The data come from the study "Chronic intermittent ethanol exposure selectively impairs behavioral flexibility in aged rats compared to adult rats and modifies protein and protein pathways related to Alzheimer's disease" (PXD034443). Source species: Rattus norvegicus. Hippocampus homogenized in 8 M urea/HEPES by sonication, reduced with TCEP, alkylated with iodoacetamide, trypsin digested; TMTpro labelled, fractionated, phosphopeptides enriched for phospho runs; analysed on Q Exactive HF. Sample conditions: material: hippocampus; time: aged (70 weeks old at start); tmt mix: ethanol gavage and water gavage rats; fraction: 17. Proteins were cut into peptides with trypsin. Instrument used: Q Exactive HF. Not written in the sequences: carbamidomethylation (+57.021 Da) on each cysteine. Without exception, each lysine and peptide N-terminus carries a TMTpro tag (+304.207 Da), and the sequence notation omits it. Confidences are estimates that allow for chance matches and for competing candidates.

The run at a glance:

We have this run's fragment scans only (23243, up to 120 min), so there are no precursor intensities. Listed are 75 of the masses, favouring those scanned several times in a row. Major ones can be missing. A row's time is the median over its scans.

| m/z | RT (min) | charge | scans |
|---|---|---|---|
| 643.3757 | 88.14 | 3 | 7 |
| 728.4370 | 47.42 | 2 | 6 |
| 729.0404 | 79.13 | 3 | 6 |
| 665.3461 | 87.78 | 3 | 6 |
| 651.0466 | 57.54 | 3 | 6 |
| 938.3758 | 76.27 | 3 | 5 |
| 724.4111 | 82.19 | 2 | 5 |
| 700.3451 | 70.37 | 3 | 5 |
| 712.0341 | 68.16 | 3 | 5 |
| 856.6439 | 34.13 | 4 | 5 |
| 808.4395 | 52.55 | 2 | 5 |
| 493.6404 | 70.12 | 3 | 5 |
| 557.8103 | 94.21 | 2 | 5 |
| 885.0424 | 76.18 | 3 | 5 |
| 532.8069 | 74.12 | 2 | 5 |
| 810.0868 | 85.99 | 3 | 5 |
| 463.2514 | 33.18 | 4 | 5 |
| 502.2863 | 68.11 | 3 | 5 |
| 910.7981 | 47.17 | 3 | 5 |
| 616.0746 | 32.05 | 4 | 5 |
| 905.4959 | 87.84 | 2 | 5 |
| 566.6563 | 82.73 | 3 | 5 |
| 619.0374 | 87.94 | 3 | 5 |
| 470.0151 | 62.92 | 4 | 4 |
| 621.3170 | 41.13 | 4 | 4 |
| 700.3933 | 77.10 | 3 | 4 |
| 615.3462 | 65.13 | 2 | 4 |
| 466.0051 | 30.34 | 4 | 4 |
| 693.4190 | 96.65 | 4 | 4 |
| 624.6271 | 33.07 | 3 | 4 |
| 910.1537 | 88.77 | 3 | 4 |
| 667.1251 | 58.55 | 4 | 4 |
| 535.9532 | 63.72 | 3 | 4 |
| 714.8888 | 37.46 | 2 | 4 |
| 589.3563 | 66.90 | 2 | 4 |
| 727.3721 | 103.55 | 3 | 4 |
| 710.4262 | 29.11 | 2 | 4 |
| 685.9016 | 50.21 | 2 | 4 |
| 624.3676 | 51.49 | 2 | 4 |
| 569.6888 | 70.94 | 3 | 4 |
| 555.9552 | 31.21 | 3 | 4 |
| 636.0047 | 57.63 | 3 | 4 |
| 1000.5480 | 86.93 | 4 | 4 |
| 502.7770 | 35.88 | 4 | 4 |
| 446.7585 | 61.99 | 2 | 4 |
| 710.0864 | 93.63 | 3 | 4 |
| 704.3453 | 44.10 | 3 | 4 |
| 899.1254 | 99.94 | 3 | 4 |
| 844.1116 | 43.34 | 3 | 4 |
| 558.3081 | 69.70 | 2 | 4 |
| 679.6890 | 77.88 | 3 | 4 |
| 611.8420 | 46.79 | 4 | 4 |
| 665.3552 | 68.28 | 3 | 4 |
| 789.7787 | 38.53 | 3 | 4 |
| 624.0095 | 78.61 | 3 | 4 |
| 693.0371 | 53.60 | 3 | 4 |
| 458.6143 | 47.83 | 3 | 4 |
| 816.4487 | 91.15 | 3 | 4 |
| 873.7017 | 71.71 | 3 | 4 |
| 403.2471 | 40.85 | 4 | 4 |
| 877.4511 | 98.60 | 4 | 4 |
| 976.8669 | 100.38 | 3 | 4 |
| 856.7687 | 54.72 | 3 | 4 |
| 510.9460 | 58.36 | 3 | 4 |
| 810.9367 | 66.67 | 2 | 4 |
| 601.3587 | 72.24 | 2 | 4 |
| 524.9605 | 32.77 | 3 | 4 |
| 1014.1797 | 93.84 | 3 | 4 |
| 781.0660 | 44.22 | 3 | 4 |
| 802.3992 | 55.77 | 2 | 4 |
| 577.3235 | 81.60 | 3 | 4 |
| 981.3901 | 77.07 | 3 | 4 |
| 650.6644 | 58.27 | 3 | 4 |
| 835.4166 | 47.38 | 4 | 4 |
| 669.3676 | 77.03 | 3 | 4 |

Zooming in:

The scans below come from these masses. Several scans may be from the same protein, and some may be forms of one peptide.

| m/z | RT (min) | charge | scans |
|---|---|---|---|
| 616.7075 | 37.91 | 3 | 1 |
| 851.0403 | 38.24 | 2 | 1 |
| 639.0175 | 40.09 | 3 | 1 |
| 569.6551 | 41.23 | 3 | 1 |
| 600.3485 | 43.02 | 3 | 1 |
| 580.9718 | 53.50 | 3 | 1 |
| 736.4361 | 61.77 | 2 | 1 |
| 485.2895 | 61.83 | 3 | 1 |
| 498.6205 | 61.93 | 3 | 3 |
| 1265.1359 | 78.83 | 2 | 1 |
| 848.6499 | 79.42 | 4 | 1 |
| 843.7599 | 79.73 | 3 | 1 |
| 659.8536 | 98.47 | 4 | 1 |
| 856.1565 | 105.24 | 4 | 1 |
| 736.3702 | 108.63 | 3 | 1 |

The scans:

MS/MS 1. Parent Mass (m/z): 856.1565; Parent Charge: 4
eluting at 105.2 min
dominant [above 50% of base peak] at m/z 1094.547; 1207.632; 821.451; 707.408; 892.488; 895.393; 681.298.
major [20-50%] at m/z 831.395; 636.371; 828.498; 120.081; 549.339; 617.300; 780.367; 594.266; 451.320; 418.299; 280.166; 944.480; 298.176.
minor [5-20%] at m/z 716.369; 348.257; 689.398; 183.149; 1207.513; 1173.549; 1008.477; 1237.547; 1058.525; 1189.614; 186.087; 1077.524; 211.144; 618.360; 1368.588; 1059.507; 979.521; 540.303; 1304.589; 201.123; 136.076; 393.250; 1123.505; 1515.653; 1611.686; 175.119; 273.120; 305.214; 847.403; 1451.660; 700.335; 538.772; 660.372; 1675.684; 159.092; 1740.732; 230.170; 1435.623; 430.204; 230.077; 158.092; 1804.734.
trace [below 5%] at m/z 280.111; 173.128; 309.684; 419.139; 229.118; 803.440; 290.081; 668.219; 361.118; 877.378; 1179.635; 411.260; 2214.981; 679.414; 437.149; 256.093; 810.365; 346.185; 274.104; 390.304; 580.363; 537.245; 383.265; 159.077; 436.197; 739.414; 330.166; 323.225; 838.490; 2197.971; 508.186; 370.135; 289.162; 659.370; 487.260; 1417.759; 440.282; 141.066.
Top candidate: LMSANASDLPLSIECFMNDIDVSGTM[+15.9949]NR, confident, 99%
What each peak is: 175.119 [y(1)], 289.162 [y(2)], 436.197 [y(3)], 537.245 [y(4)], 594.266 [y(5)], 681.298 [y(6)], 780.367 [y(7)], 895.393 [y(8)], 1008.477 [y(9)], 1123.505 [y(10)], 1237.547 [y(11)], 1368.588 [y(12)], 1515.653 [y(13)], 1675.684 [y(14)], 1804.734 [y(15)], 2214.981 [y(19)], 418.299 [b(1)], 549.339 [b(2)], 636.371 [b(3)], 707.408 [b(4)], 821.451 [b(5)], 892.488 [b(6)], 979.521 [b(7)], 1094.547 [b(8)], 1207.632 [b(9)], 1417.759 [b(11)], 158.092 [y(1)-NH3], 617.300 [y(6)-CH4SO], 716.369 [y(7)-CH4SO], 831.395 [y(8)-CH4SO], 877.378 [y(8)-H2O], 944.480 [y(9)-CH4SO], 1059.507 [y(10)-CH4SO], 1173.549 [y(11)-CH4SO], 1304.589 [y(12)-CH4SO], 1451.660 [y(13)-CH4SO], 1611.686 [y(14)-CH4SO], 1740.732 [y(15)-CH4SO], 2197.971 [y(19)-NH3], 618.360 [b(3)-H2O], 689.398 [b(4)-H2O], 803.440 [b(5)-H2O], 1077.524 [b(8)-NH3], 1189.614 [b(9)-H2O], 390.304 [a(1)], 679.414 [a(4)], 1179.635 [a(9)], 141.066 [internal SA-H2O], 159.077 [internal SA], 173.128 [internal LS-CO], 183.149 [internal LP-CO], 186.087 [internal AN], 201.123 [internal LS], 211.144 [internal LP], 229.118 [internal DL], 230.077 [internal ND], 256.093 [internal ASD-H2O], 273.120 [internal SAN], 274.104 [internal ASD], 280.166 [internal PLS-H2O], 290.081 [internal EC], 298.176 [internal PLS], 330.166 [internal SIE], 361.118 [internal MND], 411.260 [internal LPLS], 419.139 [internal ECF-H2O], 437.149 [internal ECF], 508.186 [internal FMND], 540.303 [internal PLSIE], 700.335 [internal PLSIEC], 120.081 [immonium F], 305.214 [tag ion]

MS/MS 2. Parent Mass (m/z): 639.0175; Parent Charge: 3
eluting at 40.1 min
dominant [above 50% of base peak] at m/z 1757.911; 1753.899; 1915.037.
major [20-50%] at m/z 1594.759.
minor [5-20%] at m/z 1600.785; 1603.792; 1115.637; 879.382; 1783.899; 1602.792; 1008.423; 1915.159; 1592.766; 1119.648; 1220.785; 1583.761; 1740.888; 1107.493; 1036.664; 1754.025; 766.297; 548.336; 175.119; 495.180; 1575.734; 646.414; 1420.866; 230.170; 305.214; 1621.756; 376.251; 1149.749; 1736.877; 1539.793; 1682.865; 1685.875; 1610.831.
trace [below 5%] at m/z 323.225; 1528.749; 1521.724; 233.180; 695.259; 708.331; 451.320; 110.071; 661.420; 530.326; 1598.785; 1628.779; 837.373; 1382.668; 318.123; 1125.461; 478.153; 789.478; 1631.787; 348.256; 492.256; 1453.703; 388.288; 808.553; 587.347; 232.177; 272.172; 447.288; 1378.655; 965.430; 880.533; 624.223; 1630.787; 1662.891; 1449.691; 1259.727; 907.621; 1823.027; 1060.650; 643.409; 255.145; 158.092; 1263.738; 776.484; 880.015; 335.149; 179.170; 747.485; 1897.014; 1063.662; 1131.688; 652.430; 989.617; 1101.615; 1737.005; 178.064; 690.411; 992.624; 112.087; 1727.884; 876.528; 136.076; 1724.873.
Top candidate: AKVELAAECCR, confident, 99%
What each peak is: 175.119 [y(1)], 335.149 [y(2)], 495.180 [y(3)], 624.223 [y(4)], 695.259 [y(5)], 766.297 [y(6)], 879.382 [y(7)], 1008.423 [y(8)], 1107.493 [y(9)], 1539.793 [y(10)], 376.251 [b(1)], 808.553 [b(2)], 907.621 [b(3)], 1036.664 [b(4)], 1149.749 [b(5)], 1220.785 [b(6)], 646.414 [b(7)++], 1420.866 [b(8)], 158.092 [y(1)-NH3], 318.123 [y(2)-NH3], 478.153 [y(3)-NH3], 348.256 [a(1)], 1915.037 [p], 112.087 [immonium R-NH3], 305.214 [tag ion]

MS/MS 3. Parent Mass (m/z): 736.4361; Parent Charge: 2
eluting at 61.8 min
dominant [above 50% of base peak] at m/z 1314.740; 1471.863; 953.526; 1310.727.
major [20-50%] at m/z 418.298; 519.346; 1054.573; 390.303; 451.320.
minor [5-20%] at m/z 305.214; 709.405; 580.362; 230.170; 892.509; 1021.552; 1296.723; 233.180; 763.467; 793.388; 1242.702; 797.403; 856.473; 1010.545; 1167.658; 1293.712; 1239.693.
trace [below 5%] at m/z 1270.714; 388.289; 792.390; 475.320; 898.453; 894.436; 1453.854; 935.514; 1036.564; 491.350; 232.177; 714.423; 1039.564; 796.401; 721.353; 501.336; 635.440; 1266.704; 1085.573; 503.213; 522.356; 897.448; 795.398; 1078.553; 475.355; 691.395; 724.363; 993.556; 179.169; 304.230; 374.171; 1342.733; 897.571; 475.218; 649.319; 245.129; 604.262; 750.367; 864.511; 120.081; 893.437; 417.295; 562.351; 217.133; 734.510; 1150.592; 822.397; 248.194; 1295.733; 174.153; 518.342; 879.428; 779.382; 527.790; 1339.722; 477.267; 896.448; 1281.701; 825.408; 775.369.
Top candidate: ITPFEEK, confident, 99%
What each peak is: 451.320 [y(1)], 580.362 [y(2)], 709.405 [y(3)], 856.473 [y(4)], 953.526 [y(5)], 477.267 [y(5)++], 1054.573 [y(6)], 527.790 [y(6)++], 418.298 [b(1)], 519.346 [b(2)], 763.467 [b(4)], 892.509 [b(5)], 1021.552 [b(6)], 562.351 [y(2)-H2O], 691.395 [y(3)-H2O], 935.514 [y(5)-H2O], 1036.564 [y(6)-H2O], 501.336 [b(2)-H2O], 390.303 [a(1)], 491.350 [a(2)], 864.511 [a(5)], 993.556 [a(6)], 1471.863 [p], 374.171 [internal PFE], 475.218 [internal TPFE], 503.213 [internal PFEE], 120.081 [immonium F], 305.214 [tag ion]

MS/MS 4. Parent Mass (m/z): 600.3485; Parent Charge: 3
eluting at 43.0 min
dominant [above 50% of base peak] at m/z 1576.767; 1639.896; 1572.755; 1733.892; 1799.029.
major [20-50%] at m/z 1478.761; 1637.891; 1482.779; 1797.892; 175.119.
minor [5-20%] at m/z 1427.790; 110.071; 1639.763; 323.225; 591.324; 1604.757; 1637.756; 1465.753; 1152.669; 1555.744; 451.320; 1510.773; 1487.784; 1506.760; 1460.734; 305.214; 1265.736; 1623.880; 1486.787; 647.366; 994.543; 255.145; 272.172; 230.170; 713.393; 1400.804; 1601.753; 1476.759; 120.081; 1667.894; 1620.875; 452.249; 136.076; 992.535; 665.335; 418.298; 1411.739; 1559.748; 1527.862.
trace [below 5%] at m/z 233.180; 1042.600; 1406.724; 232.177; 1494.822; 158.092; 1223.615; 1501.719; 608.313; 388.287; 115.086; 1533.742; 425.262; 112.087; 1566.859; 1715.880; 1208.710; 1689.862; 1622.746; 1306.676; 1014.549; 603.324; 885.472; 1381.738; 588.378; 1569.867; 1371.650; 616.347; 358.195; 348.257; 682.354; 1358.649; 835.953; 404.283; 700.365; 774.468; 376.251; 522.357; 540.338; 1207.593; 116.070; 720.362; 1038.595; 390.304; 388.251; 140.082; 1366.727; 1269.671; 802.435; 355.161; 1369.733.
Top candidate: LNDKEGYVPR, fairly confident, 90%
What each peak is: 175.119 [y(1)], 272.172 [y(2)], 591.324 [y(5)], 720.362 [y(6)], 1152.669 [y(7)], 1381.738 [y(9)], 418.298 [b(1)], 647.366 [b(3)], 540.338 [b(4)++], 1208.710 [b(5)], 1265.736 [b(6)], 1527.862 [b(8)], 158.092 [y(1)-NH3], 255.145 [y(2)-NH3], 390.304 [a(1)], 1799.029 [p], 112.087 [immonium R-NH3], 136.076 [immonium Y], 305.214 [tag ion]

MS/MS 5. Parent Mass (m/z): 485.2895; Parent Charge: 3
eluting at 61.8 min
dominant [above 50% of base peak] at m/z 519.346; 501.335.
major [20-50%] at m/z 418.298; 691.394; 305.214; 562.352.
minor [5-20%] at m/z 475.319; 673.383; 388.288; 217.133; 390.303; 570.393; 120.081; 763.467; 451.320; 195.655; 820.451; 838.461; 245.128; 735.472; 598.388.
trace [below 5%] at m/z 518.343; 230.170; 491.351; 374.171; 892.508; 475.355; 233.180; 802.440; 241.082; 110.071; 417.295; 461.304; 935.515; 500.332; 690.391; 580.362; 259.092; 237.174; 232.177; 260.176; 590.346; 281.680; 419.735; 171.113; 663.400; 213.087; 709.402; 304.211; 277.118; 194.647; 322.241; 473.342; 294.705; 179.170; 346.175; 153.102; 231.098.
Compared with scan 3, this peptide measures about 18.01 Da lighter. The peaks in common include scan 3's b(1), b(2), b(4), b(5) and y(1). Moved by the same mass: that scan's y(2) to 562.352, y(3) to 691.394, y(4) to 838.461, y(5) to 935.515.
Top candidate: ITPFEE[-18.0106]K, leaning, 80%; or ITPFE[-18.0106]EK, doubtful, 5%
Positional isomers that this scan does not fully resolve.
What each peak is, assuming the first: 451.320 [y(1)], 562.352 [y(2)], 281.680 [y(2)++], 691.394 [y(3)], 838.461 [y(4)], 419.735 [y(4)++], 935.515 [y(5)], 418.298 [b(1)], 519.346 [b(2)], 763.467 [b(4)], 892.508 [b(5)], 673.383 [y(3)-H2O], 820.451 [y(4)-H2O], 501.335 [b(2)-H2O], 598.388 [b(3)-H2O], 390.303 [a(1)], 491.351 [a(2)], 735.472 [a(4)], 213.087 [internal EE[-18.0106]-CO], 217.133 [internal PF-CO], 241.082 [internal EE[-18.0106]], 245.128 [internal PF], 277.118 [internal FE], 346.175 [internal TPF], 374.171 [internal PFE], 120.081 [immonium F], 305.214 [tag ion]

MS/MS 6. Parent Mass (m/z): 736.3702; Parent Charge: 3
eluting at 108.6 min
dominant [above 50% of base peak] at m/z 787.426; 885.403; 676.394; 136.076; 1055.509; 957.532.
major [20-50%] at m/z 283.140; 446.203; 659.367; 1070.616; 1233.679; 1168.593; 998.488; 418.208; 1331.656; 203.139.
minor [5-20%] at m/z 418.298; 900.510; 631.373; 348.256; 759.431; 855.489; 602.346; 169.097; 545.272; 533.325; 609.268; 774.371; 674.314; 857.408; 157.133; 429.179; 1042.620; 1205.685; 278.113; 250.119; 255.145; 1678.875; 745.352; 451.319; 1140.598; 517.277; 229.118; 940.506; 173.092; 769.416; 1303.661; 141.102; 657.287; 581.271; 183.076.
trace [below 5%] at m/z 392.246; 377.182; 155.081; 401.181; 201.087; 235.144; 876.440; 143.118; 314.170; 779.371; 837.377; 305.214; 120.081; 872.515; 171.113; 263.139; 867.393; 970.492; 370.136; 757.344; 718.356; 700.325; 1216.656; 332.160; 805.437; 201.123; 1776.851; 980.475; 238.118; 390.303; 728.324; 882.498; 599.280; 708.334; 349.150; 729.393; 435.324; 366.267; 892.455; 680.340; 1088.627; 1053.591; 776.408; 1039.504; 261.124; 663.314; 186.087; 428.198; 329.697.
Top candidate: LDS[+79.9663]GQLGLYPANYVEAI, confident, 99%
What each peak is: 203.139 [y(2)], 876.440 [y(8)], 1039.504 [y(9)], 418.298 [b(1)], 533.325 [b(2)], 700.325 [b(3)], 757.344 [b(4)], 885.403 [b(5)], 998.488 [b(6)], 1055.509 [b(7)], 1168.593 [b(8)], 1331.656 [b(9)], 1776.851 [b(13)], 314.170 [y(3)-H2O], 602.346 [b(3)-H3PO4], 659.367 [b(4)-H3PO4], 787.426 [b(5)-H3PO4], 867.393 [b(5)-H2O], 900.510 [b(6)-H3PO4], 980.475 [b(6)-H2O], 957.532 [b(7)-H3PO4], 1070.616 [b(8)-H3PO4], 1233.679 [b(9)-H3PO4], 1678.875 [b(13)-H3PO4], 390.303 [a(1)], 857.408 [a(5)], 970.492 [a(6)], 1140.598 [a(8)], 1303.661 [a(9)], 141.102 [internal PA-CO], 143.118 [internal LG-CO], 169.097 [internal PA], 171.113 [internal LG], 173.092 [internal EA-CO], 183.076 [internal EA-H2O], 186.087 [internal GQ], 201.087 [internal EA], 201.123 [internal VE-CO], 229.118 [internal VE], 235.144 [internal YV-CO], 250.119 [internal NY-CO], 261.124 [internal YP], 263.139 [internal YV], 278.113 [internal NY], 283.140 [internal PAN], 332.160 [internal YPA], 349.150 [internal ANY], 377.182 [internal NYV], 446.203 [internal YPAN], 545.272 [internal PANYV], 674.314 [internal PANYVE], 136.076 [immonium Y], 305.214 [tag ion]

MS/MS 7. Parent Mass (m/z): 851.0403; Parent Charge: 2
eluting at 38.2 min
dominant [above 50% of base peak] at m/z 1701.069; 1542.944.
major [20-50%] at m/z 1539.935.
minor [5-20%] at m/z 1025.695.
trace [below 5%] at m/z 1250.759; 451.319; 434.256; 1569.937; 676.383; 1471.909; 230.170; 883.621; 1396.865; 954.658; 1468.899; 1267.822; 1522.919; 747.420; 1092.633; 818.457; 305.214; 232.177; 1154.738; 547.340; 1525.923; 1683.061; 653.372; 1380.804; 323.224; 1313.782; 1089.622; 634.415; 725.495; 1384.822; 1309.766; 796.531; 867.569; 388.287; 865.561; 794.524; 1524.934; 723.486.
Top candidate: ELEAAKK, fairly confident, 90%
What each peak is: 451.319 [y(1)], 883.621 [y(2)], 954.658 [y(3)], 1025.695 [y(4)], 1154.738 [y(5)], 1267.822 [y(6)], 634.415 [y(6)++], 434.256 [b(1)], 547.340 [b(2)], 676.383 [b(3)], 747.420 [b(4)], 818.457 [b(5)], 1250.759 [b(6)], 1701.069 [p], 305.214 [tag ion]

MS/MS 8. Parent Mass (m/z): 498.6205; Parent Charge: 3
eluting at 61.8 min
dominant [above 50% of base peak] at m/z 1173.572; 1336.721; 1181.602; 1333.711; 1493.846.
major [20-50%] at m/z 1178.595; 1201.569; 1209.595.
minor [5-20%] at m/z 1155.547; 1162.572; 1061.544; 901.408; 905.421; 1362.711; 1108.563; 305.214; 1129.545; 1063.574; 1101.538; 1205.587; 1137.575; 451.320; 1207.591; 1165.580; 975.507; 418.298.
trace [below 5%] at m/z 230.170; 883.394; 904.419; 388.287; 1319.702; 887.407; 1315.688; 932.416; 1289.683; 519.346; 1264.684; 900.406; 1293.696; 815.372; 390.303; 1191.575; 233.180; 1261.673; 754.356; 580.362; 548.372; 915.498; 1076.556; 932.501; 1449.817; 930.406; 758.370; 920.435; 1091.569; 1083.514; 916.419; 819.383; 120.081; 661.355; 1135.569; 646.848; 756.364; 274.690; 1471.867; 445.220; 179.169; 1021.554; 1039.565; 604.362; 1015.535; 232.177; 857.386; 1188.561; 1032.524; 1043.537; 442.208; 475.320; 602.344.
Top candidate: unassigned

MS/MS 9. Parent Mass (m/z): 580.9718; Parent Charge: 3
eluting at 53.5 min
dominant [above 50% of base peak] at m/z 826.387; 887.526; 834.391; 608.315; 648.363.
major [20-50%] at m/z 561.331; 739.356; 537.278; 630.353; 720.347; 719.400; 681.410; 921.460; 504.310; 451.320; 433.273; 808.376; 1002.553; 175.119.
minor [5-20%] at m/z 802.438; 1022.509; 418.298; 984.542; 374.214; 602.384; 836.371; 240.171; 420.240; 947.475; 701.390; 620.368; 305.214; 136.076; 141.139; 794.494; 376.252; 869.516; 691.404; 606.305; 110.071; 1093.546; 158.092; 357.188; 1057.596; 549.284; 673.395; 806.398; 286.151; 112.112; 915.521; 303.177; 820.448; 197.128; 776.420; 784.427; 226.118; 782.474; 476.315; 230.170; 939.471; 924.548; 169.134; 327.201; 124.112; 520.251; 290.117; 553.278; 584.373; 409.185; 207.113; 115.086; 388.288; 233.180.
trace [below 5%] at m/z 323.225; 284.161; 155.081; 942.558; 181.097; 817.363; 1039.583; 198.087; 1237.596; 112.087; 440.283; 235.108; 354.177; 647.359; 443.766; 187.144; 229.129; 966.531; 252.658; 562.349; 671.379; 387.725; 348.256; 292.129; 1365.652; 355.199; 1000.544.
Top candidate: AGAGSAT[-18.0106]LSMAYAGAR, fairly confident, 85%
What each peak is: 175.119 [y(1)], 303.177 [y(3)], 374.214 [y(4)], 537.278 [y(5)], 608.315 [y(6)], 739.356 [y(7)], 826.387 [y(8)], 939.471 [y(9)], 1022.509 [y(10)], 1093.546 [y(11)], 1237.596 [y(13)], 1365.652 [y(15)], 376.252 [b(1)], 433.273 [b(2)], 504.310 [b(3)], 561.331 [b(4)], 648.363 [b(5)], 719.400 [b(6)], 802.438 [b(7)], 915.521 [b(8)], 1002.553 [b(9)], 158.092 [y(1)-NH3], 229.129 [y(2)-NH3], 286.151 [y(3)-NH3], 357.188 [y(4)-NH3], 520.251 [y(5)-NH3], 808.376 [y(8)-H2O], 921.460 [y(9)-H2O], 630.353 [b(5)-H2O], 701.390 [b(6)-H2O], 784.427 [b(7)-H2O], 984.542 [b(9)-H2O], 348.256 [a(1)], 476.315 [a(3)], 620.368 [a(5)], 691.404 [a(6)], 887.526 [a(8)], 155.081 [internal AT[-18.0106]], 169.134 [internal T[-18.0106]L-CO], 197.128 [internal T[-18.0106]L], 207.113 [internal AY-CO], 235.108 [internal AY], 284.161 [internal T[-18.0106]LS], 290.117 [internal SMA], 292.129 [internal YAG], 355.199 [internal SAT[-18.0106]L], 112.087 [immonium R-NH3], 136.076 [immonium Y], 305.214 [tag ion]

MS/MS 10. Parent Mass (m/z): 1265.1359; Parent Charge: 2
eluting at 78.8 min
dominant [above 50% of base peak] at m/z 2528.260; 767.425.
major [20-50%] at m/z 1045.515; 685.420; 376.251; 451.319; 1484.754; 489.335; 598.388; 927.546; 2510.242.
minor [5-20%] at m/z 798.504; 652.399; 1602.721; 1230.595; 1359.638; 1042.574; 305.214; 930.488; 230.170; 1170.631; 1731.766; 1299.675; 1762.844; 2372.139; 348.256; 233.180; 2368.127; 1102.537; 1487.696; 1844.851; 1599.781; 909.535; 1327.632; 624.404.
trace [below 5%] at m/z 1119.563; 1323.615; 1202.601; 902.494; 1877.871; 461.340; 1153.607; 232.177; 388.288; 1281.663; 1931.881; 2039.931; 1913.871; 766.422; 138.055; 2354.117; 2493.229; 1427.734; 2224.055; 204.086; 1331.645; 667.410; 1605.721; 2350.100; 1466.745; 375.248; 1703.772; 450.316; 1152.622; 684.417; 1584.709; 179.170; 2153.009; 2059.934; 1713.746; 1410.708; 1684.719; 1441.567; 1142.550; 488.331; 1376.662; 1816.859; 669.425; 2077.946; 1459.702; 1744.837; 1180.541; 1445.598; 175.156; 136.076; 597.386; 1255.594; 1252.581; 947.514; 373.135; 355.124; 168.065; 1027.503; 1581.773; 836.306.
Top candidate: ALYDYDGQEQDELSFK, confident, 99%
What each peak is: 451.319 [y(1)], 598.388 [y(2)], 685.420 [y(3)], 798.504 [y(4)], 927.546 [y(5)], 1042.574 [y(6)], 1170.631 [y(7)], 1299.675 [y(8)], 1427.734 [y(9)], 1484.754 [y(10)], 1599.781 [y(11)], 1762.844 [y(12)], 1877.871 [y(13)], 376.251 [b(1)], 489.335 [b(2)], 652.399 [b(3)], 767.425 [b(4)], 930.488 [b(5)], 1045.515 [b(6)], 1102.537 [b(7)], 1230.595 [b(8)], 1359.638 [b(9)], 1487.696 [b(10)], 1602.721 [b(11)], 1731.766 [b(12)], 1844.851 [b(13)], 1931.881 [b(14)], 667.410 [y(3)-H2O], 909.535 [y(5)-H2O], 1152.622 [y(7)-H2O], 1153.607 [y(7)-NH3], 1281.663 [y(8)-H2O], 1410.708 [y(9)-NH3], 1466.745 [y(10)-H2O], 1581.773 [y(11)-H2O], 1744.837 [y(12)-H2O], 1027.503 [b(6)-H2O], 1584.709 [b(11)-H2O], 1713.746 [b(12)-H2O], 1913.871 [b(14)-H2O], 348.256 [a(1)], 461.340 [a(2)], 624.404 [a(3)], 902.494 [a(5)], 1202.601 [a(8)], 1331.645 [a(9)], 1459.702 [a(10)], 1703.772 [a(12)], 1816.859 [a(13)], 355.124 [internal EQD-H2O], 373.135 [internal EQD], 136.076 [immonium Y], 305.214 [tag ion]

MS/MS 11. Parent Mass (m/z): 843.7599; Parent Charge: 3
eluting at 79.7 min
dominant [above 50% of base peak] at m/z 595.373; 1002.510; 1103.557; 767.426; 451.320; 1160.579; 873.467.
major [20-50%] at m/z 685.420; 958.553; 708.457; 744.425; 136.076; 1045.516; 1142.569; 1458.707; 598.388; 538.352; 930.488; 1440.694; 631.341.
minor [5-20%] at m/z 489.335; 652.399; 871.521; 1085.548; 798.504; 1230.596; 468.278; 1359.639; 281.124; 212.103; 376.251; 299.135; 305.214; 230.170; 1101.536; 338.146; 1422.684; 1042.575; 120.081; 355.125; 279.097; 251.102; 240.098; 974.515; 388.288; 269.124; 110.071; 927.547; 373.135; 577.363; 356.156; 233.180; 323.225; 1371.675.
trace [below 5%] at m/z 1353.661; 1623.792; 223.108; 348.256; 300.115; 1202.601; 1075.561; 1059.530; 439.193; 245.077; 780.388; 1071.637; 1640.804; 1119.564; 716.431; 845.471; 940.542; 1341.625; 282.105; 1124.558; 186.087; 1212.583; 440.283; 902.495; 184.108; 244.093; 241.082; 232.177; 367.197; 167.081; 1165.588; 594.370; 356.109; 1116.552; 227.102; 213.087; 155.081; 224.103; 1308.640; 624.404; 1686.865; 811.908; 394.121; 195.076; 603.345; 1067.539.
The same neutral mass as scan 10, at another charge. Recurring here: scan 10's b(8), b(9), y(1), y(2), y(3), y(4), y(5) and y(6).
Top candidate: ALYDYDGQEQDELSFK, confident, 99%
What each peak is: 451.320 [y(1)], 598.388 [y(2)], 685.420 [y(3)], 798.504 [y(4)], 927.547 [y(5)], 1042.575 [y(6)], 376.251 [b(1)], 489.335 [b(2)], 652.399 [b(3)], 767.426 [b(4)], 930.488 [b(5)], 1045.516 [b(6)], 1230.596 [b(8)], 1359.639 [b(9)], 1212.583 [b(8)-H2O], 1341.625 [b(9)-H2O], 348.256 [a(1)], 624.404 [a(3)], 902.495 [a(5)], 1202.601 [a(8)], 355.125 [internal EQD-H2O], 373.135 [internal EQD], 394.121 [internal DYD], 120.081 [immonium F], 136.076 [immonium Y], 305.214 [tag ion]
Likely interfering peptide: YYLEETGPNSISYLGSK, 3+, precursor 843.78. Ions: 538.352 [y(2)], 595.373 [y(3)], 631.341 [b(2)], 708.457 [y(4)], 744.425 [b(3)], 871.521 [y(5)], 873.467 [b(4)], 958.553 [y(6)], 1002.510 [b(5)], 1071.637 [y(7)], 1103.557 [b(6)], 1160.579 [b(7)], 1371.675 [b(9)], 1458.707 [b(10)]

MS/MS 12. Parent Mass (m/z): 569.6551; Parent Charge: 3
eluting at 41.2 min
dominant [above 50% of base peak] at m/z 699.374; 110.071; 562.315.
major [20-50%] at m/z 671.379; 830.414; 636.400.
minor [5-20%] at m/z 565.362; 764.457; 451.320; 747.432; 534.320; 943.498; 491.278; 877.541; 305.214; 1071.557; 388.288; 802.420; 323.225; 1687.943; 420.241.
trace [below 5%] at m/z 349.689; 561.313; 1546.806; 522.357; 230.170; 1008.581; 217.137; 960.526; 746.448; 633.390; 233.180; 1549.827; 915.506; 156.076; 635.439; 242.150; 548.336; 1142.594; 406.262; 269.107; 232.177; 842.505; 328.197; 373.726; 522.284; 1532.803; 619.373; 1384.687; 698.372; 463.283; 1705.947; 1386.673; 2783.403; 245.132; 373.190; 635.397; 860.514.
Top candidate: DAAHMLQANK, confident, 99%
What each peak is: 451.320 [y(1)], 565.362 [y(2)], 636.400 [y(3)], 764.457 [y(4)], 877.541 [y(5)], 1008.581 [y(6)], 420.241 [b(1)], 491.278 [b(2)], 562.315 [b(3)], 699.374 [b(4)], 830.414 [b(5)], 943.498 [b(6)], 1071.557 [b(7)], 1142.594 [b(8)], 548.336 [y(2)-NH3], 619.373 [y(3)-NH3], 746.448 [y(4)-H2O], 747.432 [y(4)-NH3], 860.514 [y(5)-NH3], 463.283 [a(2)], 534.320 [a(3)], 671.379 [a(4)], 802.420 [a(5)], 915.506 [a(6)], 217.137 [internal ML-CO], 242.150 [internal LQ], 245.132 [internal ML], 269.107 [internal HM], 373.190 [internal MLQ], 110.071 [immonium H], 305.214 [tag ion]

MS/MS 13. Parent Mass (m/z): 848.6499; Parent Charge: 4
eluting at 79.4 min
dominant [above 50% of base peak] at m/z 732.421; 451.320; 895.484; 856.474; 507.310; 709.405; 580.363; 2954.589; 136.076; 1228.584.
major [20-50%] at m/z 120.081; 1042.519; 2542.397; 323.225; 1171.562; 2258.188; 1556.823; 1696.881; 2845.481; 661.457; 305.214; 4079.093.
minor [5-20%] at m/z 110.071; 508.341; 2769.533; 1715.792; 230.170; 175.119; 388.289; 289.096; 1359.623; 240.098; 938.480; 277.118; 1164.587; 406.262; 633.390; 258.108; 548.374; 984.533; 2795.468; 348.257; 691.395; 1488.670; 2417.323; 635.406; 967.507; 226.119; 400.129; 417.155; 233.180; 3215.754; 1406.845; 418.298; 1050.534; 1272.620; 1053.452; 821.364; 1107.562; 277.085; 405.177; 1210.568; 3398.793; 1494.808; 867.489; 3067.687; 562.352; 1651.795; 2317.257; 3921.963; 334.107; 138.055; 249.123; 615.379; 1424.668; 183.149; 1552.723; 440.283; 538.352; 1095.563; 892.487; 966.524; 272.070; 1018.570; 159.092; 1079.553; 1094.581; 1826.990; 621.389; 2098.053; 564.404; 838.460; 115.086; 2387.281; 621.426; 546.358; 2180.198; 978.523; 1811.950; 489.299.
Top candidate: TTPQYM[+15.9949]EGMEQVFEQCQQFEEK, confident, 99%
What each peak is: 451.320 [y(1)], 580.363 [y(2)], 709.405 [y(3)], 856.474 [y(4)], 984.533 [y(5)], 1272.620 [y(7)], 406.262 [b(1)], 507.310 [b(2)], 732.421 [b(4)], 895.484 [b(5)], 1042.519 [b(6)], 1171.562 [b(7)], 1228.584 [b(8)], 1359.623 [b(9)], 1488.670 [b(10)], 1715.792 [b(12)], 562.352 [y(2)-H2O], 691.395 [y(3)-H2O], 838.460 [y(4)-H2O], 966.524 [y(5)-H2O], 967.507 [y(5)-NH3], 1094.581 [y(6)-H2O], 1095.563 [y(6)-NH3], 489.299 [b(2)-H2O], 978.523 [b(6)-CH4SO], 1107.562 [b(7)-CH4SO], 1164.587 [b(8)-CH4SO], 1210.568 [b(8)-H2O], 1424.668 [b(10)-CH4SO], 1552.723 [b(11)-CH4SO], 1651.795 [b(12)-CH4SO], 867.489 [a(5)], 226.119 [internal PQ], 240.098 [internal EQ-H2O], 249.123 [internal FE-CO], 258.108 [internal EQ], 277.085 [internal M[+15.9949]E], 277.118 [internal FE], 289.096 [internal QC], 334.107 [internal M[+15.9949]EG], 405.177 [internal FEQ], 417.155 [internal QCQ], 120.081 [immonium F], 136.076 [immonium Y], 305.214 [tag ion]

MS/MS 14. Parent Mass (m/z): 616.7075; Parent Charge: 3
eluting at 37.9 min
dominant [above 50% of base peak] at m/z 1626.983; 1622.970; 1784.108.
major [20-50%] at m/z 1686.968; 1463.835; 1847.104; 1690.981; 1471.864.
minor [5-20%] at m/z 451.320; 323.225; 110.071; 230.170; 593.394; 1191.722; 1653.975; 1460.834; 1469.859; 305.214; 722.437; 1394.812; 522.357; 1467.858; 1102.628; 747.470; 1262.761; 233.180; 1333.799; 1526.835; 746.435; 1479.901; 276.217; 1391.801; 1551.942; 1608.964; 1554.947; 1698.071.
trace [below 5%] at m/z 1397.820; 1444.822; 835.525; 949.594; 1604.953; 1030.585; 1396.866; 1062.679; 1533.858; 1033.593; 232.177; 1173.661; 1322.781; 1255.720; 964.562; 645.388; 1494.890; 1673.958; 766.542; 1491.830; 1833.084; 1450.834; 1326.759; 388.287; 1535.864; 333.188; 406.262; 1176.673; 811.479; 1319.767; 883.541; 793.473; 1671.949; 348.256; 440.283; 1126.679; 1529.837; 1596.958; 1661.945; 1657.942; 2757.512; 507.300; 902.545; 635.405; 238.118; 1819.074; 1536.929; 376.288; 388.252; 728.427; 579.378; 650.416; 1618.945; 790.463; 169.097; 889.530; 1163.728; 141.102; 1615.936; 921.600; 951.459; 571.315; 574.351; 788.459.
Top candidate: M[+15.9949]KELEAAK, fairly confident, 90%
What each peak is: 451.320 [y(1)], 522.357 [y(2)], 593.394 [y(3)], 722.437 [y(4)], 835.525 [y(5)], 964.562 [y(6)], 1396.866 [y(7)], 507.300 [b(3)++], 1126.679 [b(4)], 1255.720 [b(5)], 1326.759 [b(6)], 949.594 [b(3)-CH4SO], 1062.679 [b(4)-CH4SO], 1191.722 [b(5)-CH4SO], 1262.761 [b(6)-CH4SO], 1333.799 [b(7)-CH4SO], 305.214 [tag ion]

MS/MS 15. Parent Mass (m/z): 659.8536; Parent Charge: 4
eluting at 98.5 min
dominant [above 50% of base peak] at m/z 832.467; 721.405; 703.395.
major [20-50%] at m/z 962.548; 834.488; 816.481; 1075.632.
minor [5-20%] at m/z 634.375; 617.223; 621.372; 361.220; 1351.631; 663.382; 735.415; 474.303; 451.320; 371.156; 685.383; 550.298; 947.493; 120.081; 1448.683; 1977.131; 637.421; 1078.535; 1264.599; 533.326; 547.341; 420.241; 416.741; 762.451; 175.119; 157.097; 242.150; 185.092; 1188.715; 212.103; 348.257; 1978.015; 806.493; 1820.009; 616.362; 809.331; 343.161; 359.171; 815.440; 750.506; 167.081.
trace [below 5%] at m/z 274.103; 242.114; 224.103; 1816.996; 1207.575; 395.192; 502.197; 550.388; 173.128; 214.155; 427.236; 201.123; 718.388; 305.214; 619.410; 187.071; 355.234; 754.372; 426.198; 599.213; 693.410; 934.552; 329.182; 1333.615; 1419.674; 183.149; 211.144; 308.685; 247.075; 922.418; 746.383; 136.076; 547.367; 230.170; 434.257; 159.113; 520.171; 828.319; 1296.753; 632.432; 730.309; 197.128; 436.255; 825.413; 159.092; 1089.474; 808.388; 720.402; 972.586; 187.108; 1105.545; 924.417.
Top candidate: DLTSIQLLPSGEMDPNFISVR, confident, 99%
What each peak is: 175.119 [y(1)], 361.220 [y(3)], 474.303 [y(4)], 621.372 [y(5)], 735.415 [y(6)], 832.467 [y(7)], 416.741 [y(7)++], 947.493 [y(8)], 1078.535 [y(9)], 1207.575 [y(10)], 1264.599 [y(11)], 1351.631 [y(12)], 1448.683 [y(13)], 420.241 [b(1)], 533.326 [b(2)], 634.375 [b(3)], 721.405 [b(4)], 834.488 [b(5)], 962.548 [b(6)], 1075.632 [b(7)], 1188.715 [b(8)], 718.388 [y(6)-NH3], 815.440 [y(7)-NH3], 1333.615 [y(12)-H2O], 616.362 [b(3)-H2O], 703.395 [b(4)-H2O], 816.481 [b(5)-H2O], 693.410 [a(4)], 806.493 [a(5)], 934.552 [a(6)], 157.097 [internal PS-CO], 159.113 [internal SV-CO], 167.081 [internal PS-H2O], 173.128 [internal SI-CO], 183.149 [internal LP-CO], 185.092 [internal PS], 187.071 [internal GE], 187.108 [internal SV], 201.123 [internal SI], 211.144 [internal LP], 212.103 [internal PN], 214.155 [internal IQ-CO], 224.103 [internal PSG-H2O], 242.114 [internal PSG], 242.150 [internal IQ], 247.075 [internal MD], 274.103 [internal SGE], 329.182 [internal SIQ], 355.234 [internal IQL], 359.171 [internal PNF], 371.156 [internal PSGE], 502.197 [internal PSGEM], 617.223 [internal PSGEMD], 120.081 [immonium F], 305.214 [tag ion]

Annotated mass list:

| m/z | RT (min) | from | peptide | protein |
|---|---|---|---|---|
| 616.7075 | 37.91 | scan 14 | M[+15.9949]KELEAAK | Pacsin1 |
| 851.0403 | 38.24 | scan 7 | ELEAAKK | Pacsin1 (or a close relative) |
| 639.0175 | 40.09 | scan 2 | AKVELAAECCR | Arhgef1 |
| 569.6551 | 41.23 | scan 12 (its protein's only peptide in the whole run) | DAAHMLQANK | Spag7 (rests on one peptide) |
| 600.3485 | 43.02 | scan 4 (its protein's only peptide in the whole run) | LNDKEGYVPR | Tp53bp2 (rests on one peptide) |
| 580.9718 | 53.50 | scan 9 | AGAGSAT[-18.0106]LSMAYAGAR | Mdh2 |
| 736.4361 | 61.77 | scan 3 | ITPFEEK | Mdh2 |
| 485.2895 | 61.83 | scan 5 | ITPFEE[-18.0106]K (site uncertain) | Mdh2 |
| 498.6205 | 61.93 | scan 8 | unassigned | - |
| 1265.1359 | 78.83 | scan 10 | ALYDYDGQEQDELSFK | Pacsin1 |
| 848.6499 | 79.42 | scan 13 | TTPQYM[+15.9949]EGMEQVFEQCQQFEEK | Pacsin1 |
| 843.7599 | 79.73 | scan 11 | ALYDYDGQEQDELSFK | Pacsin1 |
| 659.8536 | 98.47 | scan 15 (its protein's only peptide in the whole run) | DLTSIQLLPSGEMDPNFISVR | RCG20240, isoform CRA_a (A6JGQ3) (rests on one peptide) |
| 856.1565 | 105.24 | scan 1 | LMSANASDLPLSIECFMNDIDVSGTM[+15.9949]NR | Hspa4 |
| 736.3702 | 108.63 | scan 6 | LDS[+79.9663]GQLGLYPANYVEAI | Pacsin1 |

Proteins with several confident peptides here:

- Scans 3, 5 and 9: 2 peptides of Malate dehydrogenase, mitochondrial (Mdh2, P04636). These scans cover residues 242-257 and 308-314 of its 338 residues.
- Scans 6, 7, 10, 11, 13 and 14: 5 peptides of Protein kinase C and casein kinase substrate in neurons protein 1 (Pacsin1, Q9Z0W5). These scans cover residues 147-155, 216-237, 389-404 and 425-441 of its 441 residues. 1 of the peptides could also come from a close relative.